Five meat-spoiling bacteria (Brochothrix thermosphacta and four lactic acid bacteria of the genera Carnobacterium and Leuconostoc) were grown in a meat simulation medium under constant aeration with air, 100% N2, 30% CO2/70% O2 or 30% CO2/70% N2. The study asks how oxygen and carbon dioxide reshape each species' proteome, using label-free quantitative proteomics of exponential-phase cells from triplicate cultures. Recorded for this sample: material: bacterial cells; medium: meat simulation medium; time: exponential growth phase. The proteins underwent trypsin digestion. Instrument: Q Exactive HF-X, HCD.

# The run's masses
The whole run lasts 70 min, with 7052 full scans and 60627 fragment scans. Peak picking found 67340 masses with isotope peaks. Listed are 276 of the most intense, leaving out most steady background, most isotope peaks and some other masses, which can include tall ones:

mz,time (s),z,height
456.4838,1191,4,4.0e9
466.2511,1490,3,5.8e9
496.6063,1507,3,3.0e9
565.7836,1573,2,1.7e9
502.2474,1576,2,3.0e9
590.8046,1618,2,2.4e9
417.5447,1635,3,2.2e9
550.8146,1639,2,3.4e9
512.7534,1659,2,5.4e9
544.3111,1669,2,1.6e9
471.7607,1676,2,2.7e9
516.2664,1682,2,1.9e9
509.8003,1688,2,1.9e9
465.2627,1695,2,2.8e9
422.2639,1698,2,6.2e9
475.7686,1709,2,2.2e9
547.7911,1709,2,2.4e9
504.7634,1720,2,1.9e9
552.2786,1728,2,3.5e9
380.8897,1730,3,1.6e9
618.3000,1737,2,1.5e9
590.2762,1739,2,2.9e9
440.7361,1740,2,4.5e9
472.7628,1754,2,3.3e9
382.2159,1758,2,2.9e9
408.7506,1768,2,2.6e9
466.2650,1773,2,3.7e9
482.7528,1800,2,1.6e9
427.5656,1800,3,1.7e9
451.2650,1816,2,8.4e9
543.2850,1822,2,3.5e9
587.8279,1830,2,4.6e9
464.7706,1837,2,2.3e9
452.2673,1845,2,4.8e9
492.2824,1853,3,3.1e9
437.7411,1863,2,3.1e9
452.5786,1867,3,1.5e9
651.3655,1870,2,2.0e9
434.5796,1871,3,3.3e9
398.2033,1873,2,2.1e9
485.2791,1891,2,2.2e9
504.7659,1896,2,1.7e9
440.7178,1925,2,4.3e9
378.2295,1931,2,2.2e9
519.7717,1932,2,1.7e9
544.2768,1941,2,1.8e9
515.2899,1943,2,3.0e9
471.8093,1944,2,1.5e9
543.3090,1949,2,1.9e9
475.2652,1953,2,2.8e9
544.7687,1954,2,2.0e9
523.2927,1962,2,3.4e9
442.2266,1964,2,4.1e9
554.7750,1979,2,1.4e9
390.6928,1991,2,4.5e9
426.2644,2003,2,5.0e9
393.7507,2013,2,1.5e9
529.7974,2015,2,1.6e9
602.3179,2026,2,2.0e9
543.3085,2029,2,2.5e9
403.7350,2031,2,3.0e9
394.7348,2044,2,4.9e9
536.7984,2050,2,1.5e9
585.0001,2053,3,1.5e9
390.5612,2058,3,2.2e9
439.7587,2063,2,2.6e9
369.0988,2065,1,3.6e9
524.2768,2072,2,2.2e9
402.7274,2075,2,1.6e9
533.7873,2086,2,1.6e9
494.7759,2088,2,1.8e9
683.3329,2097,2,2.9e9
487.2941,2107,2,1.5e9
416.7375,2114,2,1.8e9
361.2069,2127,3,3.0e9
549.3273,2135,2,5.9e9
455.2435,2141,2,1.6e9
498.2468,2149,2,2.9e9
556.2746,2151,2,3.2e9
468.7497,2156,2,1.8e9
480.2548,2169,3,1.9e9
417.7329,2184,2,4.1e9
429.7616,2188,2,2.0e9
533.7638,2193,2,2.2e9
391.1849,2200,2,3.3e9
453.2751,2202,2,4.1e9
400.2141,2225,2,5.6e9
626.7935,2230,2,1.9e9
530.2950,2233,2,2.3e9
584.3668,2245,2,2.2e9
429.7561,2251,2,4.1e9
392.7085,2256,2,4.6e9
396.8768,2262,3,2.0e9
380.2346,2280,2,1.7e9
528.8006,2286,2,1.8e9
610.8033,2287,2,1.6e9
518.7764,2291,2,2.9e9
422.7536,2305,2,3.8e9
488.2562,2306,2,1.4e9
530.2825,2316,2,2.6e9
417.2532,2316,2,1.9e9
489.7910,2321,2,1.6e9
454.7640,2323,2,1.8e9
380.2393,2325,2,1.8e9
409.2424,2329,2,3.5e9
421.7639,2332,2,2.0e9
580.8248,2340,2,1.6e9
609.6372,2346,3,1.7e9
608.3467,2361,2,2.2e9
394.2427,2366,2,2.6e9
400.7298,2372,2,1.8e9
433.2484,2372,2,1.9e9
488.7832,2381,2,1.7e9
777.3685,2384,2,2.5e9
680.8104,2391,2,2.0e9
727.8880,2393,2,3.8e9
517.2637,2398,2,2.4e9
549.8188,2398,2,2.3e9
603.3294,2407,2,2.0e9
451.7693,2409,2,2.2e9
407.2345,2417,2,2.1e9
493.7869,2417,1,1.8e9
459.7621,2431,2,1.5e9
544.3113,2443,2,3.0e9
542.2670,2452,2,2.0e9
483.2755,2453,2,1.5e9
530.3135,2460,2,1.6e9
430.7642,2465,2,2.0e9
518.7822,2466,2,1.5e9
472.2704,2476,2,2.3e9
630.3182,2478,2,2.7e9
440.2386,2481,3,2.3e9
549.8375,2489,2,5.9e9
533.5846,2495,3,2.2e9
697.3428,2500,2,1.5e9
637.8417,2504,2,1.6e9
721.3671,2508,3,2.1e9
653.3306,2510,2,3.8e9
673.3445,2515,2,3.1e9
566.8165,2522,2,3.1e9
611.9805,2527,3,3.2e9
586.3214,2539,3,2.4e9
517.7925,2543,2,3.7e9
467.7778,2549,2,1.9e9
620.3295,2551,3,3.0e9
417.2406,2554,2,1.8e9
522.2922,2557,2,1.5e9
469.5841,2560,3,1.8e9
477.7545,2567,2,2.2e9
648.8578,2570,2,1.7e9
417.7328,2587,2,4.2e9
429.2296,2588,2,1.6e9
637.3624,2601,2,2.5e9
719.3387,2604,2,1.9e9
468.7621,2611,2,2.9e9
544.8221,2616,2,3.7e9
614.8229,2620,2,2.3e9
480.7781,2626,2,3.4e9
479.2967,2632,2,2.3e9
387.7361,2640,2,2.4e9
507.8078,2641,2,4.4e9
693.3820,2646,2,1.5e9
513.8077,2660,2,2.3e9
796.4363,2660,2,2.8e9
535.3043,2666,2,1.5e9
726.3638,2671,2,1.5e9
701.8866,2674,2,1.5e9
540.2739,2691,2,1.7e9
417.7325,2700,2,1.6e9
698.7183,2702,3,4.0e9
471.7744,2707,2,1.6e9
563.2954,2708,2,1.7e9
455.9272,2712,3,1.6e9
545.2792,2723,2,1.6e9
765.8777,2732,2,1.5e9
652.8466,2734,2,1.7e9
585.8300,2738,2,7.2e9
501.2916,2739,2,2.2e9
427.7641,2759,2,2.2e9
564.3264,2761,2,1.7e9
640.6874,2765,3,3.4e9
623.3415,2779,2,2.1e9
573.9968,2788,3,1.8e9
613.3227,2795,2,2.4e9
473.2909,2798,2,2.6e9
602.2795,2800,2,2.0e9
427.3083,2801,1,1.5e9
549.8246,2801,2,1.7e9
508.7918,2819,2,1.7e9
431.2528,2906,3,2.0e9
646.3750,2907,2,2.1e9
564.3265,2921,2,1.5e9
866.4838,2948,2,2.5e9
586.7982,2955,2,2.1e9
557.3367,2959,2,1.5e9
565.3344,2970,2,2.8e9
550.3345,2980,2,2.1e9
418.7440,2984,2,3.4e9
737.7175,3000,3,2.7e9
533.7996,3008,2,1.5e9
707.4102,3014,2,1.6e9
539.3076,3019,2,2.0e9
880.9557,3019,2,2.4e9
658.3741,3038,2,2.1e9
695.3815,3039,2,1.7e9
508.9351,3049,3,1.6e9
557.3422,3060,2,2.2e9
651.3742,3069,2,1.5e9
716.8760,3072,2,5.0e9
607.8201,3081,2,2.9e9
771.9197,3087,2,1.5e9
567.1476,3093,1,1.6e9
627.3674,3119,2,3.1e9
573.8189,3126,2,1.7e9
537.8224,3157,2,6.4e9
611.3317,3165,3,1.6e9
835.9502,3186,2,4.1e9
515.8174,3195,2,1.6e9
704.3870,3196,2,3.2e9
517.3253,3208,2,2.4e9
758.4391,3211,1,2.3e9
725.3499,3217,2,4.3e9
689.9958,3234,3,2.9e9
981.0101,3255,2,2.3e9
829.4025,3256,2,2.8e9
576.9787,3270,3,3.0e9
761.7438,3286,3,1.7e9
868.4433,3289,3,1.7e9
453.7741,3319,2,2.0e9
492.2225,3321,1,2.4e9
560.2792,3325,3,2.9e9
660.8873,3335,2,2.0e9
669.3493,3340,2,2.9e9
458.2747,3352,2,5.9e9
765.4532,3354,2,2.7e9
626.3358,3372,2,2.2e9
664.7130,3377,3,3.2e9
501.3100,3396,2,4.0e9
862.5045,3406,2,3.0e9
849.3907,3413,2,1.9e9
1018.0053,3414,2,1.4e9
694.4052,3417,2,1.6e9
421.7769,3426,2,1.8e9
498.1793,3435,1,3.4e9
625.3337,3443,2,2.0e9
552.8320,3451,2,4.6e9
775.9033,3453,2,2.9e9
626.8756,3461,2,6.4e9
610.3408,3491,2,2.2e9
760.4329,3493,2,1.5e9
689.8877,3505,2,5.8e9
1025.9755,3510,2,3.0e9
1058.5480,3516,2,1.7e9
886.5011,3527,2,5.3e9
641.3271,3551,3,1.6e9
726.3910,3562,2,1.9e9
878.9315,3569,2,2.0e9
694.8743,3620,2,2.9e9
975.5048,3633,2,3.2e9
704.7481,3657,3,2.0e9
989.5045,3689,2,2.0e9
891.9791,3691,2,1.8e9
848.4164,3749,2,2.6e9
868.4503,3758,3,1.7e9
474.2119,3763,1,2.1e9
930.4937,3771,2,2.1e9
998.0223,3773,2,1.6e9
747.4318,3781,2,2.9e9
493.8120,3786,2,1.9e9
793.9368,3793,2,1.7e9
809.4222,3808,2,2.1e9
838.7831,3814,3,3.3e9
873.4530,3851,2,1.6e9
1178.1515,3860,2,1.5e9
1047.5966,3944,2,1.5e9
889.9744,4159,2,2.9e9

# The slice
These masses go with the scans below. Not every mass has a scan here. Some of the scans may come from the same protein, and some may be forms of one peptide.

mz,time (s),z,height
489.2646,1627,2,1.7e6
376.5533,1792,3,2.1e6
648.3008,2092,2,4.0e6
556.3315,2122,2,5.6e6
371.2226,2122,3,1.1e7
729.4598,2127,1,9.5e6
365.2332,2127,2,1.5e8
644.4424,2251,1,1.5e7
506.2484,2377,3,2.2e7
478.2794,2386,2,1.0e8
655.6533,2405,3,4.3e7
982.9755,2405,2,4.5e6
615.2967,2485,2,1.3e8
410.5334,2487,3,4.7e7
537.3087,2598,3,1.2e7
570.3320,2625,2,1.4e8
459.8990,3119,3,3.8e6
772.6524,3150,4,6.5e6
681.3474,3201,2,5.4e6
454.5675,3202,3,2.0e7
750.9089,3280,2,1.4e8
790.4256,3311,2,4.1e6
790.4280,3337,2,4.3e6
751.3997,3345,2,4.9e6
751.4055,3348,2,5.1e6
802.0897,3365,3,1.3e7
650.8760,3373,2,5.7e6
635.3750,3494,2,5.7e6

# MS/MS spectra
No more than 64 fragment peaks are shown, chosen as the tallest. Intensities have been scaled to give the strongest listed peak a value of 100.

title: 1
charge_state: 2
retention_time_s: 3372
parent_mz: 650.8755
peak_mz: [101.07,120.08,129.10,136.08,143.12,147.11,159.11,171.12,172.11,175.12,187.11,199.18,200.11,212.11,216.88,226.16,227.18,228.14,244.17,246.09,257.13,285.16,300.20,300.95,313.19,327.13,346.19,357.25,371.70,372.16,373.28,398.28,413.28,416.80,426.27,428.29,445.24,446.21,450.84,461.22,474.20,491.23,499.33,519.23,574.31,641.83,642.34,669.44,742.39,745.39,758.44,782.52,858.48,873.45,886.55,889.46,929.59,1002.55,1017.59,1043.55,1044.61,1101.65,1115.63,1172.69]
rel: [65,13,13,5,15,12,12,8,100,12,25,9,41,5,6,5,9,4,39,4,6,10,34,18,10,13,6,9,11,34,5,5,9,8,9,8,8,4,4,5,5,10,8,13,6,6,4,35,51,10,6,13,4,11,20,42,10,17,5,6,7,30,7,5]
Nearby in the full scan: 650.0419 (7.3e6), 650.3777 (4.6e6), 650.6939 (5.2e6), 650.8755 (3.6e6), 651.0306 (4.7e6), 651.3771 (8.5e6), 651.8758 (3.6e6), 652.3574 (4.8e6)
Candidate: (cam)-AAGDFIGLAALPK
Certainty: likely
Not ruled out: none
Protein: Small ribosomal subunit protein uS14 (rpsN, A0AB35FWS2), if the peptide is right
Fragment matches:
147.11: y1
244.17: y2
357.25: y3
428.29: y4
499.33: y5
669.44: y7
782.52: y8
929.59: y9
1044.61: y10
1101.65: y11
1172.69: y12
200.11: b2
257.13: b3
372.16: b4
519.23: b5
873.45: b9
129.10: y1-H2O
226.16: y2-H2O
101.07: a1
172.11: a2
491.23: a5
143.12: int(IG-CO)
171.12: int(IG)
313.19: int(GLAA)
120.08: immonium F

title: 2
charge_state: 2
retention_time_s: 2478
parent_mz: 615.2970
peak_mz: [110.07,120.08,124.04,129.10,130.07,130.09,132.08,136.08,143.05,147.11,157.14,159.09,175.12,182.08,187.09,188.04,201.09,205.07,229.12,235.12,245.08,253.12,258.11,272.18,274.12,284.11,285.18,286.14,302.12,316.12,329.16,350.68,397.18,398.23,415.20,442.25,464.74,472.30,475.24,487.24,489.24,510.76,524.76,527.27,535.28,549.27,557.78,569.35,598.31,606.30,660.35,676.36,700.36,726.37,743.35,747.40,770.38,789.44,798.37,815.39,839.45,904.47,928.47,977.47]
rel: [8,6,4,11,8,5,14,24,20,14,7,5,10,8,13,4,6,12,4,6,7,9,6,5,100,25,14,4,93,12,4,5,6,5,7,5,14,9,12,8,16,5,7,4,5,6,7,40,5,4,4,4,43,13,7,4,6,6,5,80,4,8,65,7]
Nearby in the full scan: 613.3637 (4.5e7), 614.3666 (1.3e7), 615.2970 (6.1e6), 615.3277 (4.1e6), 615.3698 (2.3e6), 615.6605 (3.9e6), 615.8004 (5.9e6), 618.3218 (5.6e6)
Candidate: DWIDGRPHAY
Certainty: confident
Not ruled out: none
Protein: Small ribosomal subunit protein uS14 (rpsN, A0AB35FWS2)
Fragment matches:
182.08: y1
253.12: y2
487.24: y4
700.36: y6
350.68: y6 2+
815.39: y7
928.47: y8
464.74: y8 2+
557.78: y9 2+
302.12: b2
743.35: b6
977.47: b8
489.24: b8 2+
524.76: b9 2+
798.37: y7-NH3
549.27: y9-NH3 2+
284.11: b2-H2O
274.12: a2
606.30: precursor-H2O 2+
229.12: int(ID)
235.12: int(PH)
286.14: int(IDG)
329.16: int(DGR)
442.25: int(IDGR)
110.07: immonium H
136.08: immonium Y
159.09: immonium W

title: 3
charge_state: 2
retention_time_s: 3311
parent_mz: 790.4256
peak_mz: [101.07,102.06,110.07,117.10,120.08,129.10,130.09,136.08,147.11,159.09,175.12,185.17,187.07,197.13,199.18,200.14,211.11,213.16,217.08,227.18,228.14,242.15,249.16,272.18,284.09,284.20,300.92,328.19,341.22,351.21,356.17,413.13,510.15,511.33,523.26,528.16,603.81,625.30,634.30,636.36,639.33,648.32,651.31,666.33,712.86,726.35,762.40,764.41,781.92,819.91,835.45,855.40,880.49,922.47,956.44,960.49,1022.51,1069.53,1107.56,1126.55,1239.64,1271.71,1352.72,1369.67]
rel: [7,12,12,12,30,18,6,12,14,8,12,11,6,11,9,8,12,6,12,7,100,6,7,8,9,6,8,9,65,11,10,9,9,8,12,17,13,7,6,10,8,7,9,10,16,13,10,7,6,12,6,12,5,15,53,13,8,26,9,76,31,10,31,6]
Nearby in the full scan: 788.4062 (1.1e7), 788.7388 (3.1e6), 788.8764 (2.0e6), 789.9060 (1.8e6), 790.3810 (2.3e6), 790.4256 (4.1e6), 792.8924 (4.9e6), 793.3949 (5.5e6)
Candidate: VQLLGITETSFSER
Certainty: probable
Not ruled out: none
Protein: HPr kinase/phosphorylase (hprK, A0AB35FYP4)
Fragment matches:
175.12: y1
625.30: y5
726.35: y6
855.40: y7
956.44: y8
1069.53: y9
1126.55: y10
1239.64: y11
1352.72: y12
228.14: b2
341.22: b3
511.33: b5
211.11: b2-NH3
200.14: a2
781.92: precursor-NH3 2+
199.18: int(LL-CO)
217.08: int(SE)
227.18: int(LL)
242.15: int(QL)
284.20: int(LLG)
101.07: immonium Q
102.06: immonium E
120.08: immonium F

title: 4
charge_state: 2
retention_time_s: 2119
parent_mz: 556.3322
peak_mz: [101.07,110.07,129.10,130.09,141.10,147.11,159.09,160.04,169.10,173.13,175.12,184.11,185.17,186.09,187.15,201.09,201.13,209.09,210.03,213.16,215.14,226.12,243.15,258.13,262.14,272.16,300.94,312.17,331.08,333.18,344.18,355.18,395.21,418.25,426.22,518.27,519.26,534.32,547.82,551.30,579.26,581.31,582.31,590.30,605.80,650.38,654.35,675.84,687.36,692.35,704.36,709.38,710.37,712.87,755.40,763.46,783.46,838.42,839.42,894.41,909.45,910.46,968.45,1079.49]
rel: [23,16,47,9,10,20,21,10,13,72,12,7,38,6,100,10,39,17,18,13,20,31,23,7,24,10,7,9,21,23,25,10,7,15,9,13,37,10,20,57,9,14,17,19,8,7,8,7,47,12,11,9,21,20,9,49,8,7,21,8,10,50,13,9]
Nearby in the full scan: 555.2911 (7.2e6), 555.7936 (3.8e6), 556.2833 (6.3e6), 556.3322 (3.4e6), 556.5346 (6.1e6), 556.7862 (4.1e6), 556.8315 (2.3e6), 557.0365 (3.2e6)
Candidate: RMVVPVTPGR
Certainty: possible
Not ruled out: none
Protein: HPr kinase/phosphorylase (hprK, A0AB35FYP4), if the peptide is right
Fragment matches:
175.12: y1
783.46: b7
312.17: y3-NH3
547.82: precursor-NH3 2+

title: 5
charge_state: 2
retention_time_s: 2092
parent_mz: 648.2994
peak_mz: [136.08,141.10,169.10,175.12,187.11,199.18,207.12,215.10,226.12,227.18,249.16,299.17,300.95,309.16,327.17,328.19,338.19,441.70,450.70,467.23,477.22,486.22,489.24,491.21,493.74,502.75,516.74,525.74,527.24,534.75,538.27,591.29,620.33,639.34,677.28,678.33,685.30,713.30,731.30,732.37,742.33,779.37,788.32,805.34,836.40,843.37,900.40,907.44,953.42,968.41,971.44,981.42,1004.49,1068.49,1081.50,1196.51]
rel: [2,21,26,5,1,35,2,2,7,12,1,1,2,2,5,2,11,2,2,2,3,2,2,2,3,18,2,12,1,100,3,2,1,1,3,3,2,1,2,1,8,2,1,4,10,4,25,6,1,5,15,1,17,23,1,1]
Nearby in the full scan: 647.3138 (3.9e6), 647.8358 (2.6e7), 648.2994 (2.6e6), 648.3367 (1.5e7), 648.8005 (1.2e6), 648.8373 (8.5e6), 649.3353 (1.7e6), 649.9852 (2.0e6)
Candidate: VDIYQEDEER
Certainty: probable
Not ruled out: none
Protein: HPr kinase/phosphorylase (hprK, A0AB35FYP4)
Fragment matches:
175.12: y1
677.28: y5
805.34: y6
968.41: y7
1081.50: y8
1196.51: y9
215.10: b2
328.19: b3
788.32: y6-NH3
187.11: a2
136.08: immonium Y
Another precursor seems to contribute: IIPAGTGM(ox)AEYR, charge 2, m/z 647.84; its peaks: b2 227.18, y2 338.19, y3 467.23, y4 538.27, y5 685.30, y6 742.33, y8 900.40, y9 971.44, y10 1068.49

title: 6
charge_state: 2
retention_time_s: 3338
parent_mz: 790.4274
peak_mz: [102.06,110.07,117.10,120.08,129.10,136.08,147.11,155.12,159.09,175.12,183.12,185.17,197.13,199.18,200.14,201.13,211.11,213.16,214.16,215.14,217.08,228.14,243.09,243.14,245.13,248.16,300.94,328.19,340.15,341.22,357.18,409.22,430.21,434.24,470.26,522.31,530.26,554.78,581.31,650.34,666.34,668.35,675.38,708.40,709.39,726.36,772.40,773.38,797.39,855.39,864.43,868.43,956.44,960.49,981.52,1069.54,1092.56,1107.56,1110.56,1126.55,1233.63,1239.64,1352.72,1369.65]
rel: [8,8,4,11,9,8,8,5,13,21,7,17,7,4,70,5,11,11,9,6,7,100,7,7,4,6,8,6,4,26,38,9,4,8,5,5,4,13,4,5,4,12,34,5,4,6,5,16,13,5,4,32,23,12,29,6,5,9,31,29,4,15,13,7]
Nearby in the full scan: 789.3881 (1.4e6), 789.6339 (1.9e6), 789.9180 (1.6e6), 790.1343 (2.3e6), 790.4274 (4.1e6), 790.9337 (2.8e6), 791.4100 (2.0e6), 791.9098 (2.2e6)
The same precursor as scan 3 and at about the same time. Shared peaks include that scan's y1, y6, y7, y8, y9, y10, y11 and y12.
Candidate: VQLLGITETSFSER
Certainty: confident
Not ruled out: none
Protein: HPr kinase/phosphorylase (hprK, A0AB35FYP4)
Fragment matches:
175.12: y1
726.36: y6
855.39: y7
956.44: y8
1069.54: y9
1126.55: y10
1239.64: y11
1352.72: y12
228.14: b2
341.22: b3
554.78: y10-H2O 2+
668.35: y12-NH3 2+
211.11: b2-NH3
200.14: a2
197.13: int(IT-H2O)
215.14: int(IT)
217.08: int(SE)
102.06: immonium E
120.08: immonium F

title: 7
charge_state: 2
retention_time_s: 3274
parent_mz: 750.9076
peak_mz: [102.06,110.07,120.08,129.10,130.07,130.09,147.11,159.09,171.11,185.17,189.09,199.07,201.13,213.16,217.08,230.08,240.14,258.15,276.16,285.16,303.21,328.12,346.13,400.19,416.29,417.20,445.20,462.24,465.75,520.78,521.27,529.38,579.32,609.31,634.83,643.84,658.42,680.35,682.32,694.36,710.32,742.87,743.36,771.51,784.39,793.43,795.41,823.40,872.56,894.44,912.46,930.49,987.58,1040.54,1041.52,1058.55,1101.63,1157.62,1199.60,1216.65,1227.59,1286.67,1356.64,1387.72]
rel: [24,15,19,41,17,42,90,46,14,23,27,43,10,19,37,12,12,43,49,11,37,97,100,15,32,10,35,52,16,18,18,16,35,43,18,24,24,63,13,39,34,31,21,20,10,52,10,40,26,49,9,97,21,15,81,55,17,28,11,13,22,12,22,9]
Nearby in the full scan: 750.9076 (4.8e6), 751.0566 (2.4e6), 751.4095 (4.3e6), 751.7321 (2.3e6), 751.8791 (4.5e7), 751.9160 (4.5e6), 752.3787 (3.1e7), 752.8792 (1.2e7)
Candidate: LGNDNDTLEILGVK
Certainty: confident
Not ruled out: none
Protein: HPr kinase/phosphorylase (hprK, A0AB35FYP4)
Fragment matches:
147.11: y1
303.21: y3
416.29: y4
529.38: y5
658.42: y6
771.51: y7
872.56: y8
987.58: y9
1101.63: y10
1216.65: y11
1387.72: y13
694.36: y13 2+
171.11: b2
285.16: b3
400.19: b4
129.10: y1-H2O
130.09: y1-NH3
102.06: immonium E

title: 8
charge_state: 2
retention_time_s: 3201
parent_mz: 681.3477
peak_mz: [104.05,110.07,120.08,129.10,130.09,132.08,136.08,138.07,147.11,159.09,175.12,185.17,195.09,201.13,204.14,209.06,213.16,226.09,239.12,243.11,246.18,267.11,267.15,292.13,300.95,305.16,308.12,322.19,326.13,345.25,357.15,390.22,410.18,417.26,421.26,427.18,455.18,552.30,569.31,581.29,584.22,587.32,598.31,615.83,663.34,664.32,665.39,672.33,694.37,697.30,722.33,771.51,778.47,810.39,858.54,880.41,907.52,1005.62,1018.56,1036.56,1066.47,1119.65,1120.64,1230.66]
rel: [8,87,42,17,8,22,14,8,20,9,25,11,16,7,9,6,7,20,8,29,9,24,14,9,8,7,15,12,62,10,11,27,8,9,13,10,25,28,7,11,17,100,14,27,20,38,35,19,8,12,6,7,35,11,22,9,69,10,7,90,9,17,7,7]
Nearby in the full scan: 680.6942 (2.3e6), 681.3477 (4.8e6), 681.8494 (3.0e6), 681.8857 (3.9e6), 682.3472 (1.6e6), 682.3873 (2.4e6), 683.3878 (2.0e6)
Candidate: MGHEELLMVFR
Certainty: confident
Not ruled out: none
Protein: HPr kinase/phosphorylase (hprK, A0AB35FYP4)
Fragment matches:
175.12: y1
322.19: y2
421.26: y3
552.30: y4
665.39: y5
778.47: y6
907.52: y7
1036.56: y8
587.32: y9 2+
615.83: y10 2+
326.13: b3
455.18: b4
584.22: b5
697.30: b6
810.39: b7
305.16: y2-NH3
1018.56: y8-H2O
308.12: b3-H2O
427.18: a4
195.09: int(GH)
239.12: int(HE-CO)
267.11: int(HE)
104.05: immonium M
110.07: immonium H
120.08: immonium F
Another precursor seems to contribute: NQNFSVDLVVVK, charge 2, m/z 681.38; its peaks: y1 147.11, b2 243.11, y2 246.18, y3 345.25, b3 357.15, y7 771.51, y8 858.54, y10 1119.65

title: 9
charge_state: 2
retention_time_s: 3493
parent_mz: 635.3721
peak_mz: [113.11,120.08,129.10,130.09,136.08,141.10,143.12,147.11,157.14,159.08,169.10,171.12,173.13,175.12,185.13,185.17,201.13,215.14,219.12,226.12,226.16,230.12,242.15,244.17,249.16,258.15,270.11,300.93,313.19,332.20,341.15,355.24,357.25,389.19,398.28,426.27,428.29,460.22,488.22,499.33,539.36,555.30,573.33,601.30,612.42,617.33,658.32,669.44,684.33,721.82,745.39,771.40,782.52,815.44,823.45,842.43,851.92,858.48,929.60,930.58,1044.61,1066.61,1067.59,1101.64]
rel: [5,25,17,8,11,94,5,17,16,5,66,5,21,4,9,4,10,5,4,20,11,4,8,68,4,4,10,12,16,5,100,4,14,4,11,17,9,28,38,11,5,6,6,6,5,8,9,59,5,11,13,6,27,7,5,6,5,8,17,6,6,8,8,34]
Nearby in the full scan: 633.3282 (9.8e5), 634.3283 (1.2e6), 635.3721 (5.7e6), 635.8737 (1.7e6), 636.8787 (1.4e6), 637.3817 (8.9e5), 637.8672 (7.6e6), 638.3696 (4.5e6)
Candidate: (+26)-AAGDFIGLAALPK
Certainty: probable
Not ruled out: none
Protein: Small ribosomal subunit protein uS14 (rpsN, A0AB35FWS2)
Fragment matches:
147.11: y1
244.17: y2
357.25: y3
428.29: y4
499.33: y5
612.42: y6
669.44: y7
782.52: y8
929.60: y9
1044.61: y10
1101.64: y11
169.10: b2
226.12: b3
341.15: b4
488.22: b5
601.30: b6
658.32: b7
129.10: y1-H2O
130.09: y1-NH3
226.16: y2-H2O
141.10: a2
460.22: a5
143.12: int(IG-CO)
157.14: int(LA-CO)
171.12: int(IG)
185.13: int(LA)
242.15: int(GLA)
313.19: int(GLAA)
355.24: int(IGLA)
120.08: immonium F

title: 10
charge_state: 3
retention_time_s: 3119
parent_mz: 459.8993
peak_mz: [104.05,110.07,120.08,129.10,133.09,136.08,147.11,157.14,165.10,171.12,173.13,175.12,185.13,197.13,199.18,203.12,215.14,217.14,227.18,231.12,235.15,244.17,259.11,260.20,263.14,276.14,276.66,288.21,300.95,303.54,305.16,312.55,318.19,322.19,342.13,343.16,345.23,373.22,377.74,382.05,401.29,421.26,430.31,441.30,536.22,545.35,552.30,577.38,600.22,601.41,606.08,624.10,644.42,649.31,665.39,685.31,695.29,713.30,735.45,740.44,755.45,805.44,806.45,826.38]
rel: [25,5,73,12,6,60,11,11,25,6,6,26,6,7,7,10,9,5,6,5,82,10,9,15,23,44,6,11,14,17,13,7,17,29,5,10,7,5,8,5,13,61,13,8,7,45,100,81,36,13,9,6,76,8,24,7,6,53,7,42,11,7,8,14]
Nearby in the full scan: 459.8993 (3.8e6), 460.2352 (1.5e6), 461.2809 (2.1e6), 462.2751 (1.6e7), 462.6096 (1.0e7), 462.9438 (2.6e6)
Relative to scan 8, the neutral mass is about 16.00 Da heavier. Shared peaks include scan 8's y1, y2, y3, y4 and y5. Shifted by that mass: that scan's b3 to 342.13, b5 to 600.22, b6 to 713.30, b7 to 826.38.
Candidate: M(ox)GHEELLMVFR
Certainty: confident
Not ruled out: none
Protein: HPr kinase/phosphorylase (hprK, A0AB35FYP4)
Fragment matches:
175.12: y1
322.19: y2
421.26: y3
552.30: y4
276.66: y4 2+
665.39: y5
342.13: b3
600.22: b5
713.30: b6
826.38: b7
305.16: y2-NH3
536.22: b5-CH4SO
695.29: b6-H2O
685.31: a6
104.05: immonium M
110.07: immonium H
120.08: immonium F

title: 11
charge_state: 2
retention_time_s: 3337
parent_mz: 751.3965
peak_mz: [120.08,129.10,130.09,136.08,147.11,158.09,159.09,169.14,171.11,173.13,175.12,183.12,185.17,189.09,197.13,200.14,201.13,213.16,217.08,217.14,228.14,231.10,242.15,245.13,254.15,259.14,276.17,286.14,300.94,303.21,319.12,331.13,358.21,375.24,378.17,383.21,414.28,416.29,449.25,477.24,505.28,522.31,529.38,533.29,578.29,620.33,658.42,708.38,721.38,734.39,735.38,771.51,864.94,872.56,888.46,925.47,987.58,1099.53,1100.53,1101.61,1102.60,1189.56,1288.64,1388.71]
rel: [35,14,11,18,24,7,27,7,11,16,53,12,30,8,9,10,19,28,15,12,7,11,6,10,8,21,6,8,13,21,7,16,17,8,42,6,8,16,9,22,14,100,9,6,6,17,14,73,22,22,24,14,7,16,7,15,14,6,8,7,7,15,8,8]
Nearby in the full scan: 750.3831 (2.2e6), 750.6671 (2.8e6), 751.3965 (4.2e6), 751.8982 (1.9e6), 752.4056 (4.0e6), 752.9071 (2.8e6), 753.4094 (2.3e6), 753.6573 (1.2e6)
Relative to scan 7, this peptide measures about 0.98 Da heavier. Shared peaks include that scan's y1, y3, y4, y5, y6, y7, y8 and y9. Shifted by that mass: that scan's b3 to 286.14, y13 to 1388.71.
Candidate: LGN(deam)DNDTLEILGVK
Certainty: likely
Not ruled out: LGNDN(deam)DTLEILGVK - unlikely
Protein: HPr kinase/phosphorylase (hprK, A0AB35FYP4)
Fragment matches (best match):
147.11: y1
303.21: y3
416.29: y4
529.38: y5
658.42: y6
771.51: y7
872.56: y8
987.58: y9
1388.71: y13
171.11: b2
286.14: b3
129.10: y1-H2O
130.09: y1-NH3

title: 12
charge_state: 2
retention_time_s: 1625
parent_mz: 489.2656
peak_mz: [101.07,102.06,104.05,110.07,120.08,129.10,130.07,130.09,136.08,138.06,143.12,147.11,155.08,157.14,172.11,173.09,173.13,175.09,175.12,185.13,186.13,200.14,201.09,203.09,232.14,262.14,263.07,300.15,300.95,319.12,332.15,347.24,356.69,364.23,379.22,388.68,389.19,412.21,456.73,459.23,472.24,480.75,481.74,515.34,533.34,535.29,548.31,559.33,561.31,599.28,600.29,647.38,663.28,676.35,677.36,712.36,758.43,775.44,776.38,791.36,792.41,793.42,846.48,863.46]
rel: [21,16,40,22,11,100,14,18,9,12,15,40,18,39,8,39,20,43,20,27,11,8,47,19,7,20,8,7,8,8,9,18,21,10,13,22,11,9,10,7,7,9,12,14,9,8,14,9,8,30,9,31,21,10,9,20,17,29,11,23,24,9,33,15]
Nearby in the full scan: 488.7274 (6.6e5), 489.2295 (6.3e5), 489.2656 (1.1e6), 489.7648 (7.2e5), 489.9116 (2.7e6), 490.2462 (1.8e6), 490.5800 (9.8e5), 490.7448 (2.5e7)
Candidate: MAQNSVTVK
Certainty: confident
Not ruled out: none
Protein: HPr kinase/phosphorylase (hprK, A0AB35FYP4)
Fragment matches:
147.11: y1
347.24: y3
533.34: y5
647.38: y6
775.44: y7
846.48: y8
203.09: b2
129.10: y1-H2O
130.09: y1-NH3
379.22: y7-H2O 2+
175.09: a2
480.75: precursor-NH3 2+
101.07: immonium Q
104.05: immonium M

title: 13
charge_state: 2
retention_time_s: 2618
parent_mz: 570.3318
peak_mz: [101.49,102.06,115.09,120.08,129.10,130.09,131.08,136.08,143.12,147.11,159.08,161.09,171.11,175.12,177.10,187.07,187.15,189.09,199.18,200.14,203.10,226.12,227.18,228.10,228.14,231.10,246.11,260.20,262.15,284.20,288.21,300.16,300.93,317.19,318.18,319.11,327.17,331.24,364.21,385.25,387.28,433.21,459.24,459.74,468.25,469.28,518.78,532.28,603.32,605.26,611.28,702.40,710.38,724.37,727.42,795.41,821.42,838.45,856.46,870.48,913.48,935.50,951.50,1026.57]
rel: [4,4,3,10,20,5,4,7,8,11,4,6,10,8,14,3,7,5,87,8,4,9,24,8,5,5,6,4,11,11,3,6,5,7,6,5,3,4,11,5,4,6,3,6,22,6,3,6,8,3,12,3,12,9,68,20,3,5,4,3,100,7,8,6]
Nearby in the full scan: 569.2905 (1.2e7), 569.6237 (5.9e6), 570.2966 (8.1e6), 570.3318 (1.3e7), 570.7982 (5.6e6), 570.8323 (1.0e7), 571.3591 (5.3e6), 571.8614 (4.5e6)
Candidate: LIGEPNEVLR
Certainty: confident
Not ruled out: none
Protein: HPr kinase/phosphorylase (hprK, A0AB35FYP4)
Fragment matches:
175.12: y1
288.21: y2
387.28: y3
727.42: y6
364.21: y6 2+
856.46: y7
913.48: y8
1026.57: y9
227.18: b2
284.20: b3
710.38: y6-NH3
838.45: y7-H2O
199.18: a2
143.12: int(IG-CO)
159.08: int(GE-CO)
171.11: int(IG)
187.07: int(GE)
300.16: int(IGE)
102.06: immonium E
Another precursor seems to contribute: TSGVAISFDSR, charge 2, m/z 570.30; its peaks: b2 189.09, b3 246.11, y2 262.15, y5 611.28, y6 724.37, y7 795.41, y9 951.50

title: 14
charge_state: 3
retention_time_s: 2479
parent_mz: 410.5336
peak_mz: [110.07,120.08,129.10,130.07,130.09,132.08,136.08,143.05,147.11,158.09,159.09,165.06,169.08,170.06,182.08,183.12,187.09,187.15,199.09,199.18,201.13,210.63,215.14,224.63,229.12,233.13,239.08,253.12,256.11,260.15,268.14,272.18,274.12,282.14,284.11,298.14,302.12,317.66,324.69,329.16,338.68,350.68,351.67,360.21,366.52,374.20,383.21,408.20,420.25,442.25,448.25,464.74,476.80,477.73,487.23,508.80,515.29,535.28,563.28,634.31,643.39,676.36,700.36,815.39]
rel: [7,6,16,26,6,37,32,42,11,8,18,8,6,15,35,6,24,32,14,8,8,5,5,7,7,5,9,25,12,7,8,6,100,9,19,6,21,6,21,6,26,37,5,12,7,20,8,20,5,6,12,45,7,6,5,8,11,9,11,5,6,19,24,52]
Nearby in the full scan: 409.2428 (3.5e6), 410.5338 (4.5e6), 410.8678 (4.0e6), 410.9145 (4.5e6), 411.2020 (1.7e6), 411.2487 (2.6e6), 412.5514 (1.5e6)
Same neutral mass as scan 2, at another charge and at about the same time. Shared peaks include scan 2's b2, y1, y2, y4, y6, y6 2+, y7 and y8 2+.
Candidate: DWIDGRPHAY
Certainty: confident
Not ruled out: none
Protein: Small ribosomal subunit protein uS14 (rpsN, A0AB35FWS2)
Fragment matches:
182.08: y1
253.12: y2
487.23: y4
700.36: y6
350.68: y6 2+
815.39: y7
408.20: y7 2+
464.74: y8 2+
302.12: b2
284.11: b2-H2O
274.12: a2
201.13: int(ID-CO)
229.12: int(ID)
329.16: int(DGR)
442.25: int(IDGR)
448.25: int(GRPH)
110.07: immonium H
136.08: immonium Y
159.09: immonium W

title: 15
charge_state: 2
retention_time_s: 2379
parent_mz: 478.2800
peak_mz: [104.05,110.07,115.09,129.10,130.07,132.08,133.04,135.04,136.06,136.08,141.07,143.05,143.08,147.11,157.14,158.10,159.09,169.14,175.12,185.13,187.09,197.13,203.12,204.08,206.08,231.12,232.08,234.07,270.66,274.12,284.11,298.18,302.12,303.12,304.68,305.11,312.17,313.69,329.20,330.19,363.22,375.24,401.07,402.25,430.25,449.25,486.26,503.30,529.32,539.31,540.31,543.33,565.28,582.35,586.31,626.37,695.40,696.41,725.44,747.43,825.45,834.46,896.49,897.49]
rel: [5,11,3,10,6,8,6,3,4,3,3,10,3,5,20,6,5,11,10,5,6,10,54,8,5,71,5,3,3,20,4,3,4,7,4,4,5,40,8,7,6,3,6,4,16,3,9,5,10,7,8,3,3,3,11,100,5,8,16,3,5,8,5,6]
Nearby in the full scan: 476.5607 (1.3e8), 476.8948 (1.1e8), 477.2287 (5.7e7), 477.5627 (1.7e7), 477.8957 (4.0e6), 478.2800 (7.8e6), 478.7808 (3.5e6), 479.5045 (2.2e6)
Candidate: MVVPVTPGR
Certainty: confident
Not ruled out: none
Protein: HPr kinase/phosphorylase (hprK, A0AB35FYP4)
Fragment matches:
175.12: y1
329.20: y3
430.25: y4
529.32: y5
626.37: y6
313.69: y6 2+
725.44: y7
363.22: y7 2+
231.12: b2
330.19: b3
312.17: y3-NH3
304.68: y6-H2O 2+
203.12: a2
169.14: int(VP-CO)
197.13: int(VP)
298.18: int(PVT)
104.05: immonium M

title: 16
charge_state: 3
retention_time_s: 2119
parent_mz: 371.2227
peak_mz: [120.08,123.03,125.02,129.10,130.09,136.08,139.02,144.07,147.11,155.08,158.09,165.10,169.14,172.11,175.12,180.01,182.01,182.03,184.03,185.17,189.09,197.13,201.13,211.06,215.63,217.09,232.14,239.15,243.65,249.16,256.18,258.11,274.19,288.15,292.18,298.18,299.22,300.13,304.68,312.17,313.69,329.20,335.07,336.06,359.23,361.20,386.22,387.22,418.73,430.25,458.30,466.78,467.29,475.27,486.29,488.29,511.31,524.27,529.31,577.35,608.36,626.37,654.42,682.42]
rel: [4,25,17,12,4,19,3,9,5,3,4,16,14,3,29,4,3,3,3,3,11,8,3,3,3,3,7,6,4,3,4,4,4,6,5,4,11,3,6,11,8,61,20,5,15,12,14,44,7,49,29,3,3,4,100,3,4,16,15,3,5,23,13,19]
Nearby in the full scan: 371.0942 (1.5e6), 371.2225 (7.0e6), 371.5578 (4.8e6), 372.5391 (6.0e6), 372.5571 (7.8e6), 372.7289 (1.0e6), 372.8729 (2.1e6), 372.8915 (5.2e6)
Compared with scan 15, this peptide measures about 156.10 Da heavier. Recurring here: that scan's y1, y3, y4, y5, y6 and y6 2+. Moved by the same mass: that scan's b2 to 387.22 (b3 here), b3 to 486.29 (b4 here).
Candidate: RMVVPVTPGR
Certainty: confident
Not ruled out: none
Protein: HPr kinase/phosphorylase (hprK, A0AB35FYP4)
Fragment matches:
175.12: y1
232.14: y2
329.20: y3
165.10: y3 2+
430.25: y4
215.63: y4 2+
529.31: y5
626.37: y6
313.69: y6 2+
288.15: b2
387.22: b3
486.29: b4
243.65: b4 2+
292.18: b5 2+
682.42: b6
158.09: y1-NH3
312.17: y3-NH3
511.31: y5-H2O
608.36: y6-H2O
304.68: y6-H2O 2+
359.23: a3
458.30: a4
654.42: a6
155.08: int(PG)
169.14: int(VP-CO)
197.13: int(VP)
201.13: int(VT)
298.18: int(PVT)

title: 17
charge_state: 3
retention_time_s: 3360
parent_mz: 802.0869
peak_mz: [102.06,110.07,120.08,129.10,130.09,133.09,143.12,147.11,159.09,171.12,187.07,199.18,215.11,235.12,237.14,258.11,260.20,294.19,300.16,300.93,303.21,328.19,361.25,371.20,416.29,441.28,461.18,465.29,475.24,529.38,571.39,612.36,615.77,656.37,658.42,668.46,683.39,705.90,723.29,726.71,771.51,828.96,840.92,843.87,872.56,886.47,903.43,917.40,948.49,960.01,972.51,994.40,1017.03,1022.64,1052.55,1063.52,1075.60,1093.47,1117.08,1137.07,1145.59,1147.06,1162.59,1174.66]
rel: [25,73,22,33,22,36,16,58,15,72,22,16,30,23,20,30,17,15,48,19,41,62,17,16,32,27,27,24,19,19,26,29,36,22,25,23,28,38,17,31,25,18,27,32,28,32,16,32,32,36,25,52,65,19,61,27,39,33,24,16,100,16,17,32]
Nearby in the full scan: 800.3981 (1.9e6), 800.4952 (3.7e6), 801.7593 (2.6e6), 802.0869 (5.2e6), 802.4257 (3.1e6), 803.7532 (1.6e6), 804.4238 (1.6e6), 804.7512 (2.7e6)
Candidate: IGEANFDRLGNDNDTLEILGVK selected as M+1
Certainty: confident
Not ruled out: none
Protein: HPr kinase/phosphorylase (hprK, A0AB35FYP4)
Fragment matches:
147.11: y1
303.21: y3
416.29: y4
529.38: y5
658.42: y6
771.51: y7
872.56: y8
828.96: y15 2+
886.47: y16 2+
960.01: y17 2+
1017.03: y18 2+
1052.55: y19 2+
1117.08: y20 2+
1145.59: y21 2+
171.12: b2
300.16: b3
371.20: b4
129.10: y1-H2O
130.09: y1-NH3
1137.07: y21-NH3 2+
143.12: a2
187.07: int(GE)
258.11: int(GEA)
102.06: immonium E
120.08: immonium F

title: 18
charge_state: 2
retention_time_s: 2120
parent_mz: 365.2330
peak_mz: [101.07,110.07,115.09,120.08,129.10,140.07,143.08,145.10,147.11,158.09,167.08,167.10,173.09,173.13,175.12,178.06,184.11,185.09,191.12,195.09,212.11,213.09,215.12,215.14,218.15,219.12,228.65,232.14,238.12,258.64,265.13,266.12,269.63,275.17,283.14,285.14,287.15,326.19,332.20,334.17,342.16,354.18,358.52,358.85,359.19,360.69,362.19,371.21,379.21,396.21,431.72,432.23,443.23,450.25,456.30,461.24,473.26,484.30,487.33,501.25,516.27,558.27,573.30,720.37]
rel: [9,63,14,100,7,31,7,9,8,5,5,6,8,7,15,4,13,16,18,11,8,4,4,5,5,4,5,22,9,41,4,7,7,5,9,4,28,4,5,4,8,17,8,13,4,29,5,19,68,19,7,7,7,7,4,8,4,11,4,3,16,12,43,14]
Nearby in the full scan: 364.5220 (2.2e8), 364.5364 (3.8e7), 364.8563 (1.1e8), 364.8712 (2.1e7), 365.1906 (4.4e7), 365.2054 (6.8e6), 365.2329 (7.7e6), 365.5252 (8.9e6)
Candidate: LEIVAGK
Certainty: probable
Not ruled out: none
Protein: HPr kinase/phosphorylase (hprK, A0AB35FYP4)
Fragment matches:
147.11: y1
275.17: y3
487.33: y5
215.14: a2

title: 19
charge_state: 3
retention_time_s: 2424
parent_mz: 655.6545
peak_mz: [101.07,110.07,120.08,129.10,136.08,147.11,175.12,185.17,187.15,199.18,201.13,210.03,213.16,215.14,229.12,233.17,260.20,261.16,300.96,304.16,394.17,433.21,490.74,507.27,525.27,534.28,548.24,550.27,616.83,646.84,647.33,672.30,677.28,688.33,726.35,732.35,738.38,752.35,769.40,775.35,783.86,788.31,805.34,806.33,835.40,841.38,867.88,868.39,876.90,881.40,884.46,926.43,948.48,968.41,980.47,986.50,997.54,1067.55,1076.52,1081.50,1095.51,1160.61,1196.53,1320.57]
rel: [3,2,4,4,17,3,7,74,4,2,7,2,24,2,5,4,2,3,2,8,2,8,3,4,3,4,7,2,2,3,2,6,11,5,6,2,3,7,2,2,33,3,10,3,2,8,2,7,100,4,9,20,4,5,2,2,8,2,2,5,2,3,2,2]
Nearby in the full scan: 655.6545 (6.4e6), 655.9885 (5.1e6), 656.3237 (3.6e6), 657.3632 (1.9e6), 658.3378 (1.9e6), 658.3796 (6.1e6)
Against scan 5, this peptide measures about 669.36 Da heavier. The peaks in common include scan 5's y1, y5, y6, y7 and y8. Shifted by that mass: scan 5's b2 to 884.46 (b8 here), b3 to 997.54 (b9 here).
Candidate: LVADDRVDIYQEDEER
Certainty: confident
Not ruled out: none
Protein: HPr kinase/phosphorylase (hprK, A0AB35FYP4)
Fragment matches:
175.12: y1
304.16: y2
433.21: y3
548.24: y4
677.28: y5
805.34: y6
968.41: y7
1081.50: y8
726.35: y11 2+
783.86: y12 2+
841.38: y13 2+
876.90: y14 2+
926.43: y15 2+
213.16: b2
884.46: b8
997.54: b9
1160.61: b10
788.31: y6-NH3
394.17: y6-H2O 2+
775.35: y12-NH3 2+
868.39: y14-NH3 2+
185.17: a2
201.13: int(DI-CO)
229.12: int(DI)
101.07: immonium Q
136.08: immonium Y

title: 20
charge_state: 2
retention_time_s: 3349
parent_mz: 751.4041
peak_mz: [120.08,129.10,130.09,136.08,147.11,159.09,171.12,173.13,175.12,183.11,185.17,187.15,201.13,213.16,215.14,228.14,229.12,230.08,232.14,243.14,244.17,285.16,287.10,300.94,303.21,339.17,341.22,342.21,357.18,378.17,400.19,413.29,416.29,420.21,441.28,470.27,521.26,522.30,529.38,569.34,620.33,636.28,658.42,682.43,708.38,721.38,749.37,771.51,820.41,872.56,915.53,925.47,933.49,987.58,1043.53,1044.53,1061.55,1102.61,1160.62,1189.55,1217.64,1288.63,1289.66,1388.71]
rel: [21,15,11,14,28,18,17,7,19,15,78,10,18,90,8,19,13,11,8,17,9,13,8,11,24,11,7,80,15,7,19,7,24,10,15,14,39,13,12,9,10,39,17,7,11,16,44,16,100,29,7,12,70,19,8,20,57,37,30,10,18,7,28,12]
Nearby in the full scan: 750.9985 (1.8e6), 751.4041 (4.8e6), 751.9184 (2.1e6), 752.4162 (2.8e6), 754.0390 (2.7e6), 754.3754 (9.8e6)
Compared with scan 7, this peptide measures about 0.99 Da heavier. Shared peaks include scan 7's y1, y3, y4, y5, y6, y7, y8 and y9. Moved by the same mass: scan 7's y10 to 1102.61, y11 to 1217.64, y13 to 1388.71.
Candidate: LGNDN(deam)DTLEILGVK
Certainty: confident
Not ruled out: none
Protein: HPr kinase/phosphorylase (hprK, A0AB35FYP4)
Fragment matches:
147.11: y1
303.21: y3
416.29: y4
529.38: y5
658.42: y6
771.51: y7
872.56: y8
987.58: y9
1102.61: y10
1217.64: y11
1388.71: y13
171.12: b2
285.16: b3
400.19: b4
129.10: y1-H2O
130.09: y1-NH3
287.10: int(GND)

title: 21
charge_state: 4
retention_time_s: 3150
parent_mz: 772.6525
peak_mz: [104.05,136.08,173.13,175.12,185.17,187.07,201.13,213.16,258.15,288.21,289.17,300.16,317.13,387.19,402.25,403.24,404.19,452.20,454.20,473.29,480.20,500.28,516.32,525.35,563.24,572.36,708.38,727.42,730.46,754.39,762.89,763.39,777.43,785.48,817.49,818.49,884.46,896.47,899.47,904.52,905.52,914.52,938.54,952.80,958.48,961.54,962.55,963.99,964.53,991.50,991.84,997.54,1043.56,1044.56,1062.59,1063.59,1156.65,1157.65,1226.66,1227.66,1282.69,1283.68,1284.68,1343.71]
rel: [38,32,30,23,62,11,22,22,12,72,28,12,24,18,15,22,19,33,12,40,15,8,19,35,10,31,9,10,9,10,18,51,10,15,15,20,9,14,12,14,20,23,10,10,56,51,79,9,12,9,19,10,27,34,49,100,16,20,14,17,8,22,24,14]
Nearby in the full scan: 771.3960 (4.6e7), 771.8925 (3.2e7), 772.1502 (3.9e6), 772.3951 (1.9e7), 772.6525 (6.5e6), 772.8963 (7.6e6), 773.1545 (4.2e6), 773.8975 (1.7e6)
Candidate: LVADDRVDIYQEDEERLIGEPNEVLR selected as M+2
Certainty: likely
Not ruled out: LVADDRVDIYQ(deam)EDEERLIGEPNEVLR selected as M+1 - unlikely
Protein: HPr kinase/phosphorylase (hprK, A0AB35FYP4)
Fragment matches (best match):
175.12: y1
288.21: y2
516.32: y4
727.42: y6
777.43: y13 2+
899.47: y15 2+
958.48: y24 3+
991.50: y25 3+
213.16: b2
884.46: b8
997.54: b9
185.17: a2
300.16: int(IGE)
136.08: immonium Y
991.84: y25 3+ iso1

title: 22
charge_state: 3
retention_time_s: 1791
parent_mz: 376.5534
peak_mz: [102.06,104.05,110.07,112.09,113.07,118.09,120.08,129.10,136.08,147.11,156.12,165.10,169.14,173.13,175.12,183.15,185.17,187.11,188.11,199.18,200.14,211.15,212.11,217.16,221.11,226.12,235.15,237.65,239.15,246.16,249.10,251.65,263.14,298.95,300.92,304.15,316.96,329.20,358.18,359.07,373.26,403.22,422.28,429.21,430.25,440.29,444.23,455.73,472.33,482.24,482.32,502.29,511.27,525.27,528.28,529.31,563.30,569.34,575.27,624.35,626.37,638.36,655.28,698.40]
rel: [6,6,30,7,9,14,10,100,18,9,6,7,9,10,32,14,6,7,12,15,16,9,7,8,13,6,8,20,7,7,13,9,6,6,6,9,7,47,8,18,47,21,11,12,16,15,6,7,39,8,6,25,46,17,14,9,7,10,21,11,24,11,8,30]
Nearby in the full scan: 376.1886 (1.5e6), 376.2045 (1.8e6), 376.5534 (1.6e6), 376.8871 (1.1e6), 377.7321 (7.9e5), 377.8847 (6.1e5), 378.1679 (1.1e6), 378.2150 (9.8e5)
Compared with scan 16, the neutral mass is about 15.99 Da heavier. Recurring here: that scan's y1, y3, y3 2+, y4, y5 and y6. Shifted by that mass, divided by the ion's charge: scan 16's b2 to 304.15, b3 to 403.22, b4 to 502.29, b4 2+ to 251.65.
Candidate: RM(ox)VVPVTPGR
Certainty: confident
Not ruled out: none
Protein: HPr kinase/phosphorylase (hprK, A0AB35FYP4)
Fragment matches:
175.12: y1
329.20: y3
165.10: y3 2+
430.25: y4
529.31: y5
626.37: y6
304.15: b2
403.22: b3
502.29: b4
251.65: b4 2+
104.05: immonium M
112.09: immonium R-NH3

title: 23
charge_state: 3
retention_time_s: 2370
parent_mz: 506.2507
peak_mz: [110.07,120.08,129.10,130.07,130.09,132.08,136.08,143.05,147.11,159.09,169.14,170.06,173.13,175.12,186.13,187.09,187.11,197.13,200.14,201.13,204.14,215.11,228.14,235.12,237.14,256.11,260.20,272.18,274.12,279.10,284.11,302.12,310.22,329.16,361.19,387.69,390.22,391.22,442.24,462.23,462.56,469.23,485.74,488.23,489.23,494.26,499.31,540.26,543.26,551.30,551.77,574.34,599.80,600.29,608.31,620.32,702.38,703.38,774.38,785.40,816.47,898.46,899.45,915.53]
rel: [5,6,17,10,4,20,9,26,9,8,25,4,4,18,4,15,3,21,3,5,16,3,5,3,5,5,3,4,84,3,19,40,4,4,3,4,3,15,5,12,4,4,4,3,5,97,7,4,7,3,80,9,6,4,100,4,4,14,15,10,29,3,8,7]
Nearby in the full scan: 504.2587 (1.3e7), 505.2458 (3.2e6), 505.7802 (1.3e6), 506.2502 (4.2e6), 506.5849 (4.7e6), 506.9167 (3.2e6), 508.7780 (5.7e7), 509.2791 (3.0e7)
Against scan 2, the neutral mass is about 287.15 Da heavier. Shared peaks include that scan's b2. Moved by the same mass, divided by the ion's charge: scan 2's y1 to 469.23 (y3 here), y2 to 540.26 (y4 here), y4 to 774.38 (y6 here), y6 2+ to 494.26 (y8 2+ here), y8 2+ to 608.31 (y10 2+ here).
Candidate: DWIDGRPHAYMR
Certainty: confident
Not ruled out: none
Protein: Small ribosomal subunit protein uS14 (rpsN, A0AB35FWS2)
Fragment matches:
175.12: y1
469.23: y3
540.26: y4
774.38: y6
387.69: y6 2+
494.26: y8 2+
551.77: y9 2+
608.31: y10 2+
302.12: b2
485.74: y8-NH3 2+
543.26: y9-NH3 2+
599.80: y10-NH3 2+
284.11: b2-H2O
274.12: a2
235.12: int(PH)
329.16: int(DGR)
391.22: int(RPH)
442.24: int(IDGR)
110.07: immonium H
136.08: immonium Y
159.09: immonium W

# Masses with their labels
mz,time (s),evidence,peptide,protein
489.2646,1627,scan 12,MAQNSVTVK,hprK
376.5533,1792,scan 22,RM(ox)VVPVTPGR,hprK
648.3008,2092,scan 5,VDIYQEDEER,hprK
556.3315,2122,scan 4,RMVVPVTPGR (uncertain),"hprK, if the peptide is right"
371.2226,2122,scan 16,RMVVPVTPGR,hprK
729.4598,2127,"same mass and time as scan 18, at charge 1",LEIVAGK,hprK
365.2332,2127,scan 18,LEIVAGK,hprK
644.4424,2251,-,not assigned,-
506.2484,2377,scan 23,DWIDGRPHAYMR,rpsN
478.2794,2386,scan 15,MVVPVTPGR,hprK
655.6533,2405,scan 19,LVADDRVDIYQEDEER,hprK
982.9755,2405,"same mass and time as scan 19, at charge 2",LVADDRVDIYQEDEER,hprK
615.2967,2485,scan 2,DWIDGRPHAY,rpsN
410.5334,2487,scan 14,DWIDGRPHAY,rpsN
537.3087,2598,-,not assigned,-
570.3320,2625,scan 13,LIGEPNEVLR,hprK
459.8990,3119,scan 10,M(ox)GHEELLMVFR,hprK
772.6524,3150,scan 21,LVADDRVDIYQEDEERLIGEPNEVLR selected as M+2 (uncertain),hprK
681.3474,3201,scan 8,MGHEELLMVFR,hprK
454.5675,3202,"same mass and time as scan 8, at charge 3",MGHEELLMVFR,hprK
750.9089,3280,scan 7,LGNDNDTLEILGVK,hprK
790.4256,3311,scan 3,VQLLGITETSFSER,hprK
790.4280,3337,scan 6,VQLLGITETSFSER,hprK
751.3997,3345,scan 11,LGN(deam)DNDTLEILGVK (site uncertain),hprK
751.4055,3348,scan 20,LGNDN(deam)DTLEILGVK,hprK
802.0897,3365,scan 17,IGEANFDRLGNDNDTLEILGVK selected as M+1,hprK
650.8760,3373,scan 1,(cam)-AAGDFIGLAALPK (uncertain),"rpsN, if the peptide is right"
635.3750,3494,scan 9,(+26)-AAGDFIGLAALPK,rpsN

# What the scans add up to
- Scans 2, 9, 14 and 23: 3 peptides of Small ribosomal subunit protein uS14 (rpsN, A0AB35FWS2). These scans cover residues 29-41 and 52-63 of its 89 residues. Scan 1 may belong here too.
- Scans 3, 5, 6, 7, 8, 10, 11, 12, 13, 15, 16, 17, 18, 19, 20, 21 and 22: 12 peptides of HPr kinase/phosphorylase (hprK, A0AB35FYP4). These scans cover residues 1-9, 17-23, 54-78, 176-201, 240-261 and 264-273 of its 320 residues. Scan 4 may belong here too.